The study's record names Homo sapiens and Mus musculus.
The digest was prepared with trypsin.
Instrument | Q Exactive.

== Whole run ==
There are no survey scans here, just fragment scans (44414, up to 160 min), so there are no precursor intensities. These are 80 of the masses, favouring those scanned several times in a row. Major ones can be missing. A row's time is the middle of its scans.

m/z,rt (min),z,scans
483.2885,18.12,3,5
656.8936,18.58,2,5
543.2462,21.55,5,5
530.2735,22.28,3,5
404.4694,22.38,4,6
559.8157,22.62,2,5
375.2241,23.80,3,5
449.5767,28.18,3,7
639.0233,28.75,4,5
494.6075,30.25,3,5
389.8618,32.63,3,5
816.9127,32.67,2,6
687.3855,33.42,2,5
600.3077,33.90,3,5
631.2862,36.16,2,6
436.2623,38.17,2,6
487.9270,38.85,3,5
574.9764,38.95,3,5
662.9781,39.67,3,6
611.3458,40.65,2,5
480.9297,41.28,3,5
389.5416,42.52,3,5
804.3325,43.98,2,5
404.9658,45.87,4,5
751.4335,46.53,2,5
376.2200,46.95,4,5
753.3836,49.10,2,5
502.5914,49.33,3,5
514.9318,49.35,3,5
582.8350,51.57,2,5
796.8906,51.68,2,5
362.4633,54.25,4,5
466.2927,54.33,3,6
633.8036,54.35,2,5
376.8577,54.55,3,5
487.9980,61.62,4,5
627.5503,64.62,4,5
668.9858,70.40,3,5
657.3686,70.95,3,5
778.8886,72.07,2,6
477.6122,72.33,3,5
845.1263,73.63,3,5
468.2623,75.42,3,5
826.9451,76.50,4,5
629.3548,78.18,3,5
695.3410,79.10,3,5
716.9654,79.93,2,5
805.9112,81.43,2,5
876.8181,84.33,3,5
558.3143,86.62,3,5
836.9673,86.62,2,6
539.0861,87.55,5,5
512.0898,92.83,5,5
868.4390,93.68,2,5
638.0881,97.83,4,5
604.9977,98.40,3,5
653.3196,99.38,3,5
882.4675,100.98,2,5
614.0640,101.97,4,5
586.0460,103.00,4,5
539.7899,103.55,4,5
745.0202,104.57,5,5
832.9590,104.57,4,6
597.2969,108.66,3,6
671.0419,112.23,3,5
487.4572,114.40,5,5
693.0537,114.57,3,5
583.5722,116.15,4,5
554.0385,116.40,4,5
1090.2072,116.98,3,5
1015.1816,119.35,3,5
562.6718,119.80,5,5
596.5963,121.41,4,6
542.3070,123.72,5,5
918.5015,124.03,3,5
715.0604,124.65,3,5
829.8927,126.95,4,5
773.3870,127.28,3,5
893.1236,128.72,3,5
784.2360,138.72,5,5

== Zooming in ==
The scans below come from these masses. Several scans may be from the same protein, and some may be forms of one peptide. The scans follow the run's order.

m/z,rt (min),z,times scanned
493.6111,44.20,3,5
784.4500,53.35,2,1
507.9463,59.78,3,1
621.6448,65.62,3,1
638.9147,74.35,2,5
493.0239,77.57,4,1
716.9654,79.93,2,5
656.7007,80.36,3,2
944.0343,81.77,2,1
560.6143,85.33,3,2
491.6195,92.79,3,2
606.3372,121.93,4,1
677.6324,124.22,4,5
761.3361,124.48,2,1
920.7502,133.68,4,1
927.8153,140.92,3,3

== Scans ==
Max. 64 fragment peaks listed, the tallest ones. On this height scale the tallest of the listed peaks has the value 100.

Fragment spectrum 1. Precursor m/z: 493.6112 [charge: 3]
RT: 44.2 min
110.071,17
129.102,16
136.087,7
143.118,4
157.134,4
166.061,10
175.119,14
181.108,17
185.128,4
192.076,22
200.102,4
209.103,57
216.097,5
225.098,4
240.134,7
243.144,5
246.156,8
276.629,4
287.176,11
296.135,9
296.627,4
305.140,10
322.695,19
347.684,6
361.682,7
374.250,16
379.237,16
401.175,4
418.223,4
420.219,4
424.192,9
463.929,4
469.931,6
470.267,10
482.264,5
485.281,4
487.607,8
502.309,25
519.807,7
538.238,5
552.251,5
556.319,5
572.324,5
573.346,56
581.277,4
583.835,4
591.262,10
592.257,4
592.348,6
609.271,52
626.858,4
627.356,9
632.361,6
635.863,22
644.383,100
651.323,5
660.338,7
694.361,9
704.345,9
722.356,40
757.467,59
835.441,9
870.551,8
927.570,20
Annotated peaks:
- y1 +R, 175.119
- y2 +A, 246.156
- y3 +K, 374.250
- y4 +Q, 502.309
- y5 +A, 573.346
- y5 2+, 287.176
- y6 +A, 644.383
- y6 2+, 322.695
- y7 +L, 757.467
- y7 2+, 379.237
- y8 +L, 870.551
- y9 +G, 927.570
- y12 2+ +GAQ, 592.348
- y13 2+ +S, 635.863
- y14 3+ +H, 469.931
- b2 +AH, 209.103
- b3 +S, 296.135
- b5 +GA, 424.192
- b6 +Q, 552.251
- b6 2+, 276.629
- b7 +G, 609.271
- b7 2+, 305.140
- b8 +L, 722.356
- b8 2+, 361.682
- b9 +L, 835.441
- b9 2+, 418.223
- y4-NH3, 485.281
- y4-NH3 2+, 243.144
- y5-NH3, 556.319
- y6-NH3, 627.356
- y10-NH3 2+, 519.807
- y12-NH3 2+, 583.835
- y13-H2O 2+, 626.858
- b7-H2O, 591.262
- b7-NH3 2+, 296.627
- b8-H2O, 704.345
- a2, 181.108
- a7, 581.277
- a8, 694.361
- parent-H2O 3+, 487.607
- internal LA-CO, 157.134
- internal LA, 185.128
- internal AQ, 200.102
- internal SGA, 216.097
- internal HS, 225.098
- imm H, 110.071
- y14 3+ iso1, 470.267
Suggested sequence: AHSGAQGLLAAQKAR
Reliability: high
Other contenders: none close

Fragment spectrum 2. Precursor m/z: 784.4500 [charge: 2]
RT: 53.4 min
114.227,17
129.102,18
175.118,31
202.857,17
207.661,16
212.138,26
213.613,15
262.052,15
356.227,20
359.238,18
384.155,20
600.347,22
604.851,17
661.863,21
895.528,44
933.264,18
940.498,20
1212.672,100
Annotated peaks:
- y1 +R, 175.118
- y5, 600.347
- y8 +PVV, 895.528
- y11 +PGY, 1212.672
- b3 +KVQ, 356.227
- y12-H2O 2+, 661.863
Suggested sequence: KVQPGYPVVPAEKR
Reliability: fairly high
Other contenders: none close

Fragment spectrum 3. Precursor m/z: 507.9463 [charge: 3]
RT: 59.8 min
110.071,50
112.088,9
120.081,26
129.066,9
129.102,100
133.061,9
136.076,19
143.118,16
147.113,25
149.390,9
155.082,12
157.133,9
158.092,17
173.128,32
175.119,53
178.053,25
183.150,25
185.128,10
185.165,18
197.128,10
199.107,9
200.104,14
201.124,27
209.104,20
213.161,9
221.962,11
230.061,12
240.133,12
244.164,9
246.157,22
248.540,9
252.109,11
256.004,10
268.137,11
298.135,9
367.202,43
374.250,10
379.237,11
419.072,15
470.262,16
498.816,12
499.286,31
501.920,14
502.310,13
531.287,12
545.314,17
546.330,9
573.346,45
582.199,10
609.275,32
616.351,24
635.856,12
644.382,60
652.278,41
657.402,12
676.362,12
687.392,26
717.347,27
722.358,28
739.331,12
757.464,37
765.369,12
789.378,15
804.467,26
Relative to scan 1, this peptide measures about 43.01 Da heavier. The peaks in common include that scan's y1, y2, y3, y4, y5, y6, y7 and y7 2+. Moved by the same mass, divided by the ion's charge: that scan's b2 to 252.109, b6 2+ to 298.135, b7 to 652.278, b8 to 765.369.
Annotated peaks:
- y1 +R, 175.119
- y2 +A, 246.157
- y3 +K, 374.250
- y4 +Q, 502.310
- y5 +A, 573.346
- y6 +A, 644.382
- y7 +L, 757.464
- y7 2+, 379.237
- b2 +(+43.01)-AH, 252.109
- b6 2+, 298.135
- b7 +G, 652.278
- b8 +L, 765.369
- y1-NH3, 158.092
- imm H, 110.071
- imm R-NH3, 112.088
Suggested sequence: (+43.01)-AHSGAQGLLAAQKAR
Reliability: fairly high
Other contenders: none close

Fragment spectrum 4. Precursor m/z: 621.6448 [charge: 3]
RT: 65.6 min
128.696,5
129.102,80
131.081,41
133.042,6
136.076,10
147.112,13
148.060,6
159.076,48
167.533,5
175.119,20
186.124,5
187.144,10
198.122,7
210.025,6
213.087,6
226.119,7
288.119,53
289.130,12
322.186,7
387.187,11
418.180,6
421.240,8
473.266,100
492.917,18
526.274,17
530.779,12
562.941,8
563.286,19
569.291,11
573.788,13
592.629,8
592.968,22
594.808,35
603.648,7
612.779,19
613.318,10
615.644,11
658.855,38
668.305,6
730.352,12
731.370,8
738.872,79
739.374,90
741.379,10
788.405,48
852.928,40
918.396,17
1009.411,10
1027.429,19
Annotated peaks:
- y1 +R, 175.119
- y3 2+ +VP, 186.124
- y8 2+, 473.266
- y9 2+ +D, 530.779
- y10 2+ +Q, 594.808
- y11 2+ +K, 658.855
- y12 2+ +C(+57.02), 738.872
- y13 2+ +V, 788.405
- y14 2+ +E, 852.928
- y15 3+ +A, 592.629
- b2 +SA, 159.076
- b3 +E, 288.119
- b4 +V, 387.187
- b8, 918.396
- y7-NH3 2+, 421.240
- y12-NH3 2+, 730.352
- a2, 131.081
- parent-H2O 3+, 615.644
- internal C(+57.02)K, 289.130
- imm C(cam), 133.042
- y12 2+ iso1, 739.374
Suggested sequence: SAEVC(+57.02)KQDSPFSRVPR
Reliability: high
Other contenders: none close

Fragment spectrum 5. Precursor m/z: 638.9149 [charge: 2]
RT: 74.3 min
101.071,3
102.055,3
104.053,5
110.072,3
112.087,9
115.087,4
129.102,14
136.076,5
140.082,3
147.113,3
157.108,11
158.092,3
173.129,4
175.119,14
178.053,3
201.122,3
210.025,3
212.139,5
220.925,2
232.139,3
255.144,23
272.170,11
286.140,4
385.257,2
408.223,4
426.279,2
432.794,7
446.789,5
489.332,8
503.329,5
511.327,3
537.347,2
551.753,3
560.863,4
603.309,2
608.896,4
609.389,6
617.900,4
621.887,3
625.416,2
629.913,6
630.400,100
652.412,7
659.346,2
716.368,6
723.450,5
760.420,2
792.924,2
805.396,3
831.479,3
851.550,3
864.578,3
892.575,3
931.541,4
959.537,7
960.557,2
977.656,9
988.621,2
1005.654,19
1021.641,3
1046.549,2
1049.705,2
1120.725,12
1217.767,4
Annotated peaks:
- y1 +R, 175.119
- y2 +P, 272.170
- y3 +I, 385.257
- y6 +PGI, 652.412
- y7 +A, 723.450
- y8 +K, 851.550
- y10 +GL, 1021.641
- y10 2+, 511.327
- y11 +V, 1120.725
- y11 2+, 560.863
- b4, 426.279
- b6 +KA, 625.416
- b9 +PGI, 892.575
- b9 2+, 446.789
- b10 +I, 1005.654
- b10 2+, 503.329
- y1-H2O, 157.108
- y1-NH3, 158.092
- y2-NH3, 255.144
- b5-NH3, 537.347
- b10-NH3, 988.621
- a9, 864.578
- a10, 977.656
- parent-H2O 2+, 629.913
- parent-NH3 2+, 630.400
- imm R-NH3, 112.087
Suggested sequence: RVGLKAPGIIPR
Reliability: high
Other contenders: none close

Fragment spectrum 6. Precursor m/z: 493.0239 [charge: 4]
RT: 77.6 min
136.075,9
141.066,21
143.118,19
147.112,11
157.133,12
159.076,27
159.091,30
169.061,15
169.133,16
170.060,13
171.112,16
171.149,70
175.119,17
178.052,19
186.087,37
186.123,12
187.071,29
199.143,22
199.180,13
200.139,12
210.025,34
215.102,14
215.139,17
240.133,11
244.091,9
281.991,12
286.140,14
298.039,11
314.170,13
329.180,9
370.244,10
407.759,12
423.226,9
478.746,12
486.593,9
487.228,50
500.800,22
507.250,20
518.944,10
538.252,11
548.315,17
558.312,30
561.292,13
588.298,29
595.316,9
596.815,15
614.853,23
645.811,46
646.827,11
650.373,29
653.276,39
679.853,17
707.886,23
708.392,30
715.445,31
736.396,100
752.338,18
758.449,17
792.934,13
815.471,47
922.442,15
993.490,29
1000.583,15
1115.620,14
Annotated peaks:
- y1 +R, 175.119
- y5, 548.315
- y7 +PI, 758.449
- y8 +G, 815.471
- y10 +GK, 1000.583
- y10 2+, 500.800
- y11 +D, 1115.620
- y11 2+, 558.312
- y12 2+ +I, 614.853
- y13 2+ +A, 650.373
- y14 2+ +N(+0.98), 707.886
- y15 2+ +G, 736.396
- y16 2+ +L, 792.934
- b2 +VV, 199.143
- b3 +D, 314.170
- a2, 171.149
- internal GN(+0.98)A, 244.091
- internal VDA, 286.140
- y14 2+ iso1, 708.392
Suggested sequence: VVDALGN(+0.98)AIDGKGPIGSKTR
Reliability: high
Other contenders: none close

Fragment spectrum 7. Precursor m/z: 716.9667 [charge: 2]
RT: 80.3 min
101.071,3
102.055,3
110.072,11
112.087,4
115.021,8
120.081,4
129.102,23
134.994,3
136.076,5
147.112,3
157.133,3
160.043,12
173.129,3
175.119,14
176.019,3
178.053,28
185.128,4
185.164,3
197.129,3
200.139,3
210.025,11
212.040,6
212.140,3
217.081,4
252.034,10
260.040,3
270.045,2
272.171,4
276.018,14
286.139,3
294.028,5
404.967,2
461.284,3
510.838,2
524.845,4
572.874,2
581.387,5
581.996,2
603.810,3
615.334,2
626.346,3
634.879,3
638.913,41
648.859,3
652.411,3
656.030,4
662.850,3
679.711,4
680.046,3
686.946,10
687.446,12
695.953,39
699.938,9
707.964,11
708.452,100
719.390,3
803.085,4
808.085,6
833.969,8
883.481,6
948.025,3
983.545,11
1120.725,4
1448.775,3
Against scan 5, the neutral mass is about 156.10 Da heavier. Recurring here: scan 5's y1, y2, y6 and y11. Moved by the same mass, divided by the ion's charge: that scan's b9 2+ to 524.845 (b10 2+ here), b10 2+ to 581.387 (b11 2+ here), y11 2+ to 638.913 (y12 2+ here).
Annotated peaks:
- y1 +R, 175.119
- y2 +P, 272.171
- y6, 652.411
- y11, 1120.725
- y12 2+ +R, 638.913
- b10 2+, 524.845
- b11 2+ +I, 581.387
- b11-NH3 2+, 572.874
- parent-H2O 2+, 707.964
- parent-NH3 2+, 708.452
- imm R-NH3, 112.087
Suggested sequence: RRVGLKAPGIIPR
Reliability: fairly high
Other contenders: none close

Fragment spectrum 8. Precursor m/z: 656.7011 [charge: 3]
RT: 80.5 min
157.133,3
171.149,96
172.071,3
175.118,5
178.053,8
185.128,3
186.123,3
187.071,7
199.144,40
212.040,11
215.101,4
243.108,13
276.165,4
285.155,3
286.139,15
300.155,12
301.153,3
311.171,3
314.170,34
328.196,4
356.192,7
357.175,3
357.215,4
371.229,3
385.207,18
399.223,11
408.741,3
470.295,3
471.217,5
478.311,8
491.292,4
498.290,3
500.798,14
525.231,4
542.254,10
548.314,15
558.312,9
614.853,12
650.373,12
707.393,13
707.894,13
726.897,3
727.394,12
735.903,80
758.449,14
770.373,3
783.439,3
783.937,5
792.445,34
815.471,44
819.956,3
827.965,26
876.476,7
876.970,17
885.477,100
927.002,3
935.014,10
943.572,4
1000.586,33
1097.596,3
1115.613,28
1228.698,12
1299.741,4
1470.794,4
Against scan 6, the neutral mass is about 0.99 Da lighter. Shared peaks include that scan's y7, y8, y10, y10 2+, y11, y11 2+, y12 2+ and y13 2+. Moved by the same mass, divided by the ion's charge: scan 6's y14 2+ to 707.393, y15 2+ to 735.903, y16 2+ to 792.445.
Annotated peaks:
- y1 +R, 175.118
- y2 +T, 276.165
- y4 +SK, 491.292
- y5 +G, 548.314
- y7 +PI, 758.449
- y8 +G, 815.471
- y9 +K, 943.572
- y10 +G, 1000.586
- y10 2+, 500.798
- y11 +D, 1115.613
- y11 2+, 558.312
- y12 +I, 1228.698
- y12 2+, 614.853
- y13 +A, 1299.741
- y13 2+, 650.373
- y14 2+ +N, 707.393
- y15 +G, 1470.794
- y15 2+, 735.903
- y16 2+ +L, 792.445
- y17 2+ +A, 827.965
- y18 2+ +D, 885.477
- y19 2+ +V, 935.014
- b2 +VV, 199.144
- b3 +D, 314.170
- b4 +A, 385.207
- b5 +L, 498.290
- y11-H2O, 1097.596
- y15-H2O 2+, 726.897
- y15-NH3 2+, 727.394
- y16-H2O 2+, 783.439
- y16-NH3 2+, 783.937
- y18-H2O 2+, 876.476
- y18-NH3 2+, 876.970
- a2, 171.149
- a4, 357.215
- a5, 470.295
- internal AL-CO, 157.133
- internal GN, 172.071
- internal AL, 185.128
- internal GK, 186.123
- internal DA, 187.071
- internal VD, 215.101
- internal GNA, 243.108
- internal LGN, 285.155
- internal VDA, 286.139
- internal DAL, 300.155
- internal ALGN, 356.192
- internal DALG, 357.175
- internal VDAL, 399.223
- y14 2+ iso1, 707.894
Suggested sequence: VVDALGNAIDGKGPIGSKTR
Reliability: high
Other contenders: none close

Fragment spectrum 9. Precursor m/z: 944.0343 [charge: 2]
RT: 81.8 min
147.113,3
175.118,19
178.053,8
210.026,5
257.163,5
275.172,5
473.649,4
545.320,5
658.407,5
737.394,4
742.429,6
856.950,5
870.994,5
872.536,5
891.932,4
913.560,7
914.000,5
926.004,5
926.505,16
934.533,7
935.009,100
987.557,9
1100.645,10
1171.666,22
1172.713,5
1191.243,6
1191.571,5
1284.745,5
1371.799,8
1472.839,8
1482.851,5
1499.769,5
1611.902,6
Annotated peaks:
- y1 +R, 175.118
- y4 +NQK, 545.320
- y5 +I, 658.407
- y7 +TI, 872.536
- y8 +D, 987.557
- y9 +I, 1100.645
- y10 +A, 1171.666
- y11 +I, 1284.745
- y12 +S, 1371.799
- y13 +T, 1472.839
- y16-H2O 2+, 870.994
Suggested sequence: QTGKTSIAIDTIINQKR
Reliability: high
Other contenders: none close

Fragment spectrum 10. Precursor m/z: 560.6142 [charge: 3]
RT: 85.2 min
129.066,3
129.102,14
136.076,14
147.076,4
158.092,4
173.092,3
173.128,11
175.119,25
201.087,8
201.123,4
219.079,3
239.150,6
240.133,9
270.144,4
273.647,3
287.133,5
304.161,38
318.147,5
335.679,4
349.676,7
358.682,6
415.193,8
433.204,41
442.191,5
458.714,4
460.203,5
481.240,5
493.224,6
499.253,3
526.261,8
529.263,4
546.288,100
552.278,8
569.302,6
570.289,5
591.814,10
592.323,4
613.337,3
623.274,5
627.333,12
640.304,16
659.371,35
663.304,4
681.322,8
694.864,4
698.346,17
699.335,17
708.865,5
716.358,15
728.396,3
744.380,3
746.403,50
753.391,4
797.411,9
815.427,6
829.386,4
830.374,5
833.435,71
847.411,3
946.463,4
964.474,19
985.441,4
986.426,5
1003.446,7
Annotated peaks:
- y1 +R, 175.119
- y2 +E, 304.161
- y3 +E, 433.204
- y4 +L, 546.288
- y4 2+, 273.647
- y5 +I, 659.371
- y6 +S, 746.403
- y7 +S, 833.435
- y8 +M, 964.474
- b7, 716.358
- b7 2+, 358.682
- y1-NH3, 158.092
- y2-NH3, 287.133
- y3-H2O, 415.193
- y4-NH3, 529.263
- y6-H2O, 728.396
- y7-H2O, 815.427
- y8-H2O, 946.463
- b2-H2O, 239.150
- b2-NH3, 240.133
- b5-NH3, 499.253
- b6-H2O, 569.302
- b6-NH3, 570.289
- b7-H2O, 698.346
- b7-NH3, 699.335
- b7-H2O 2+, 349.676
- b8-H2O, 829.386
- b8-NH3, 830.374
- b9-H2O 2+, 458.714
- b10-H2O, 1003.446
- internal TA, 173.092
- internal SI-CO, 173.128
- internal AE, 201.087
- internal SI, 201.123
- internal MS, 219.079
Suggested sequence: QKTGTAEMSSILEER
Reliability: high
Other contenders: none close

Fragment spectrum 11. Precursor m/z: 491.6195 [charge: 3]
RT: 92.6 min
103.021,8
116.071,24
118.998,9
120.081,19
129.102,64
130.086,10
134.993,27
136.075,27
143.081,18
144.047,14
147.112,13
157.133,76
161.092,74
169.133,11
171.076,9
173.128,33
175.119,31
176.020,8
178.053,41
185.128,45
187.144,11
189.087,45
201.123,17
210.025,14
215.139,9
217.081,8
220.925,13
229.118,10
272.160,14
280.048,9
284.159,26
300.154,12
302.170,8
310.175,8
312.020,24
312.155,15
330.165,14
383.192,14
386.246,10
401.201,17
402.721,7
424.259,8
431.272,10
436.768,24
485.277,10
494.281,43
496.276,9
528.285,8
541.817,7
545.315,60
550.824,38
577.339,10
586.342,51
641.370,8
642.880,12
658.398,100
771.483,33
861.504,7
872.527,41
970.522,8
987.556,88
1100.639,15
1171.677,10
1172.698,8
Compared with scan 9, this peptide measures about 414.22 Da lighter. Shared peaks include that scan's y1, y4, y5, y7, y8, y9 and y10.
Annotated peaks:
- y1 +R, 175.119
- y3 +QK, 431.272
- y4 +N, 545.315
- y5 +I, 658.398
- y6 +I, 771.483
- y6 2+, 386.246
- y7 +T, 872.527
- y7 2+, 436.768
- y8 +D, 987.556
- y8 2+, 494.281
- y9 +I, 1100.639
- y9 2+, 550.824
- y10 +A, 1171.677
- y10 2+, 586.342
- y11 2+ +I, 642.880
- b2 +TS, 189.087
- b3 +I, 302.170
- y4-NH3, 528.285
- y5-NH3, 641.370
- y8-NH3, 970.522
- y8-H2O 2+, 485.277
- y9-H2O 2+, 541.817
- y10-H2O 2+, 577.339
- b2-H2O, 171.076
- b3-H2O, 284.159
- a2, 161.092
- internal IA-CO, 157.133
- internal SI-CO, 173.128
- internal IA, 185.128
- internal TI-CO, 187.144
- internal SI, 201.123
- internal TI, 215.139
- internal DT, 217.081
- internal ID, 229.118
- internal SIA, 272.160
- internal AID, 300.154
- internal IDT-H2O, 312.155
- internal IDT, 330.165
- internal AIDT, 401.201
Suggested sequence: TSIAIDTIINQKR
Reliability: high
Other contenders: none close

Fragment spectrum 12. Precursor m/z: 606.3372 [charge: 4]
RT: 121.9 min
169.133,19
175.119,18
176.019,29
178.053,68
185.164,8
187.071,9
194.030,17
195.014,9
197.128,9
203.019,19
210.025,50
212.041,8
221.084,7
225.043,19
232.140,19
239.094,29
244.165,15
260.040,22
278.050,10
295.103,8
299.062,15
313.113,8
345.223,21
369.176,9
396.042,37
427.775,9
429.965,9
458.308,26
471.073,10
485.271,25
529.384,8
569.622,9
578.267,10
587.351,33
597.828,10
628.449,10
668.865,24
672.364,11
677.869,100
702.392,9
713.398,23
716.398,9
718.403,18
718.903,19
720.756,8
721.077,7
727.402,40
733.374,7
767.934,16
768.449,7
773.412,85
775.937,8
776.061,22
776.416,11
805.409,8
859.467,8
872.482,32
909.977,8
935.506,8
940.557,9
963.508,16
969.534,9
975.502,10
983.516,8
Annotated peaks:
- y1 +R, 175.119
- y2 +G, 232.140
- y3 +L, 345.223
- y4 +L, 458.308
- y5 +E, 587.351
- y6 +E, 716.398
- y7 +G, 773.412
- y8 +V, 872.482
- y9 +P, 969.534
- y9 2+, 485.271
- b2 +EG, 187.071
- b13 2+, 677.869
- b14 2+ +V, 727.402
- b13-H2O 2+, 668.865
- b14-H2O 2+, 718.403
- b18-NH3 2+, 909.977
- internal VP-CO, 169.133
- internal VP, 197.128
- b14-H2O 2+ iso1, 718.903
Suggested sequence: EGDIVKRTGAIVDVPVGEELLGR
Reliability: high
Other contenders: none close

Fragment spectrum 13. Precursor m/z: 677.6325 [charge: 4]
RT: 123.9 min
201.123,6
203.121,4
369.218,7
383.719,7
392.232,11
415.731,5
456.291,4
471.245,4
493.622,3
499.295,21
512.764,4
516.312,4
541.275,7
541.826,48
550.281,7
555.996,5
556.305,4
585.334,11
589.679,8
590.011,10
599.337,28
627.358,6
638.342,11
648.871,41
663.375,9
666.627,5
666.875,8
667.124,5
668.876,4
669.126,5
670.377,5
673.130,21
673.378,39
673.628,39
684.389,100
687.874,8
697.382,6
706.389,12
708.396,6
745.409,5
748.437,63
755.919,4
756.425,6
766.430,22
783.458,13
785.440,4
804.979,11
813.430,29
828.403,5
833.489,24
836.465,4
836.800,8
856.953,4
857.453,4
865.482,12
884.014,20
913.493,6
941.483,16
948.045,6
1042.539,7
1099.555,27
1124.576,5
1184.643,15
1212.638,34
Annotated peaks:
- y7, 783.458
- y7 2+, 392.232
- y10 2+ +SLV, 541.826
- y11 2+ +D, 599.337
- y12 2+ +V, 648.871
- y13 2+ +A, 684.389
- y14 2+ +K, 748.437
- y14 3+, 499.295
- y15 2+ +I, 804.979
- y16 2+ +G, 833.489
- y16 3+, 555.996
- y17 2+ +T, 884.014
- y17 3+, 589.679
- y18 2+ +Q, 948.045
- y20 3+ +PM, 708.396
- y23 3+ +VRE, 836.465
- y24 3+ +S, 865.482
- b2 +IS, 201.123
- b4 +VR, 456.291
- b5 +E, 585.334
- b7 +PM, 813.430
- b8 +Q, 941.483
- b8 2+, 471.245
- b9 +T, 1042.539
- b10 +G, 1099.555
- b10 2+, 550.281
- b11 +I, 1212.638
- b13 2+ +KA, 706.389
- b14 2+ +V, 755.919
- b16 2+ +DS, 856.953
- b17 2+ +L, 913.493
- y7-NH3, 766.430
- y7-NH3 2+, 383.719
- b9-H2O 2+, 512.764
- b10-H2O 2+, 541.275
- b13-H2O 2+, 697.382
- a11, 1184.643
- parent-H2O 4+, 673.130
- parent-NH3 4+, 673.378
- y17 3+ iso1, 590.011
- parent-NH3 4+ iso1, 673.628
- b14 2+ iso1, 756.425
- y23 3+ iso1, 836.800
- b16 2+ iso1, 857.453
Suggested sequence: ISVREPMQTGIKAVDSLVPIGRGQR
Reliability: high
Other contenders: none close

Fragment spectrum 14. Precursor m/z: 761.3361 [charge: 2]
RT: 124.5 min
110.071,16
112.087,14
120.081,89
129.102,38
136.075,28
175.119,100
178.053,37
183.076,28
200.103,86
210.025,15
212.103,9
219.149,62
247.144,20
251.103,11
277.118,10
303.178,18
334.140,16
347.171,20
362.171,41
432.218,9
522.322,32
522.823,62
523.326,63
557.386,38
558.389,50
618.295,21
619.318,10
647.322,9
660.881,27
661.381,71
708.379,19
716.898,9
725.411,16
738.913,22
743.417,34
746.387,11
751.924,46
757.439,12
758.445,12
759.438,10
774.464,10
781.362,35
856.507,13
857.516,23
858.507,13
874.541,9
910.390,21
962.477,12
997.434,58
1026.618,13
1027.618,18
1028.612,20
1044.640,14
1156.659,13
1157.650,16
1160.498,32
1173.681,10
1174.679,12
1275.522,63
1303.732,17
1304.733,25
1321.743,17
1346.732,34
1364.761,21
Annotated peaks:
- y1 +R, 175.119
- y3 +GA, 303.178
- y4 +E, 432.218
- y5 +W, 618.295
- y6 +Y, 781.362
- y8 +SE, 997.434
- y9 +Y, 1160.498
- y10 +D, 1275.522
- b2 +VF, 247.144
- b3 +D, 362.171
- a2, 219.149
- imm R-NH3, 112.087
- imm F, 120.081
- imm Y, 136.075
Suggested sequence: VFDYSEYWEGAR
Reliability: high
Other contenders: none close

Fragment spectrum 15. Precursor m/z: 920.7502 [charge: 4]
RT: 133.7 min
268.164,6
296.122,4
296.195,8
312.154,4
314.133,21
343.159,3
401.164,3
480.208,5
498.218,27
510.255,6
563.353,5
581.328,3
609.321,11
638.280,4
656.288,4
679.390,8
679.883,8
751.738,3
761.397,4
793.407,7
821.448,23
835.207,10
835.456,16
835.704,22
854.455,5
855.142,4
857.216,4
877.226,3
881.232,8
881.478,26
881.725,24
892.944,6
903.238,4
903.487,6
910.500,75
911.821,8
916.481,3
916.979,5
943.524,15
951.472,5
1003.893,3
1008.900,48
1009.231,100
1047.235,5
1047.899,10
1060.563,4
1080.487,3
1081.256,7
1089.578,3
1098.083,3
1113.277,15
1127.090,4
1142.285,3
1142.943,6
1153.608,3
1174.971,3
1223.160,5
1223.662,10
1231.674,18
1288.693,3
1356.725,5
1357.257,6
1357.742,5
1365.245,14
Annotated peaks:
- y12, 1357.742
- y12 2+, 679.390
- y16 2+, 916.979
- y20 2+, 1098.083
- y23 2+ +PIG, 1231.674
- y23 3+, 821.448
- y24 3+ +V, 854.455
- y26 2+ +PA, 1365.245
- y26 3+, 910.500
- y27 3+ +V, 943.524
- y29 3+ +PV, 1008.900
- y30 3+ +D, 1047.235
- y32 3+ +PT, 1113.277
- y33 3+ +S, 1142.285
- y34 4+ +P, 881.232
- b4, 343.159
- b7 +PTD, 656.288
- b10 +PVV, 951.472
- y20-NH3 2+, 1089.578
- y23-NH3 2+, 1223.160
- y26-NH3 2+, 1356.725
- b7-H2O, 638.280
- b24-NH3 2+, 1153.608
- parent-NH3 4+, 916.481
- internal VPA, 268.164
- internal PTD-H2O, 296.122
- internal PVV, 296.195
- internal DPV, 312.154
- internal PTD, 314.133
- internal SPTD, 401.164
- internal PSPTD, 498.218
- internal PTDPV, 510.255
- internal PVVPAV, 563.353
- internal PTDPVV, 609.321
- y34 4+ iso1, 881.478
- y34 4+ iso2, 881.725
- y29 3+ iso1, 1009.231
- y23-NH3 2+ iso1, 1223.662
Suggested sequence: ASPSPTDPVVPAVPIGPPPAGFRDILLREGPEGFAR
Reliability: fairly high
Other contenders: none close

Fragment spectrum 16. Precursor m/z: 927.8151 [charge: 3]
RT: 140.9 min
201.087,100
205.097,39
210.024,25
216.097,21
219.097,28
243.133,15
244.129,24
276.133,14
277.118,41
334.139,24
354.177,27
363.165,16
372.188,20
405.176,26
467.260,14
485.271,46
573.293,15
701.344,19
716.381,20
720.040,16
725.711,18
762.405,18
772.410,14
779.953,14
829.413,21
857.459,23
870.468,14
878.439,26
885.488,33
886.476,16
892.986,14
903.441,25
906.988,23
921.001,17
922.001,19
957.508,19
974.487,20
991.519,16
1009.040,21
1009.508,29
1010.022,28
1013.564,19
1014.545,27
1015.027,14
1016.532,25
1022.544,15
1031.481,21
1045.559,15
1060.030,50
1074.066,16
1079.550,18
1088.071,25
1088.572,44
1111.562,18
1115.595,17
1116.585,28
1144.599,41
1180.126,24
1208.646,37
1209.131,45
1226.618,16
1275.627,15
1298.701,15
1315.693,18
Annotated peaks:
- y2 +EA, 219.097
- b4, 372.188
- b5 +I, 485.271
- b7 +SE, 701.344
- b8 +Q, 829.413
- b10 +SD, 1031.481
- b16 2+, 857.459
- b17 2+ +V, 906.988
- b18 2+ +T, 957.508
- b19 2+ +N, 1014.545
- b20 2+ +F, 1088.071
- b21 2+ +L, 1144.599
- b22 2+ +A, 1180.126
- b23 2+ +G, 1208.646
- y2-H2O, 201.087
- y4-H2O, 405.176
- b4-H2O, 354.177
- b5-H2O, 467.260
- b20-NH3 2+, 1079.550
- a3, 216.097
- internal AGF, 276.133
- internal GFE, 334.139
- internal TNF, 363.165
- b20 2+ iso1, 1088.572
Suggested sequence: ADGKISEQSDAKLKEIVTNFLAGFEA
Reliability: high
Other contenders: none close

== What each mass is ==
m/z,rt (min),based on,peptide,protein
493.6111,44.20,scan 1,AHSGAQGLLAAQKAR,YARS2
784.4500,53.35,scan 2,KVQPGYPVVPAEKR,AKAP1
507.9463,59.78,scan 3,(+43.01)-AHSGAQGLLAAQKAR,YARS2
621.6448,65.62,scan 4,SAEVC(+57.02)KQDSPFSRVPR,AKAP1
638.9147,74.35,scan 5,RVGLKAPGIIPR,ATP5F1A
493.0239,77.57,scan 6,VVDALGN(+0.98)AIDGKGPIGSKTR,ATP5F1A
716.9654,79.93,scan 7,RRVGLKAPGIIPR,ATP5F1A
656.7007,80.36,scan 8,VVDALGNAIDGKGPIGSKTR,ATP5F1A
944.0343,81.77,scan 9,QTGKTSIAIDTIINQKR,ATP5F1A
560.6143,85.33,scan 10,QKTGTAEMSSILEER,ATP5F1A
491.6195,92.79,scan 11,TSIAIDTIINQKR,ATP5F1A
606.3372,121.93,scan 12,EGDIVKRTGAIVDVPVGEELLGR,ATP5F1A
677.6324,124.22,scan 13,ISVREPMQTGIKAVDSLVPIGRGQR,ATP5F1A
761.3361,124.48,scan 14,VFDYSEYWEGAR,PC
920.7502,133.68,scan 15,ASPSPTDPVVPAVPIGPPPAGFRDILLREGPEGFAR,PC
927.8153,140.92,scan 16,ADGKISEQSDAKLKEIVTNFLAGFEA,ATP5F1A

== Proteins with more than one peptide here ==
- Scans 2 and 4: 2 peptides of A-kinase anchor protein 1, mitochondrial (AKAP1, Q92667). These scans cover residues 161-190 of its 903 residues.
- Scans 5, 6, 7, 8, 9, 10, 11, 12, 13 and 16: 9 peptides of ATP synthase F(1) complex subunit alpha, mitochondrial (ATP5F1A, P25705). These scans cover residues 44-58, 127-207, 215-231 and 528-553 of its 553 residues.
- Scans 14 and 15: 2 peptides of Pyruvate carboxylase, mitochondrial (PC, P11498). These scans cover residues 520-555 and 831-842 of its 1178 residues.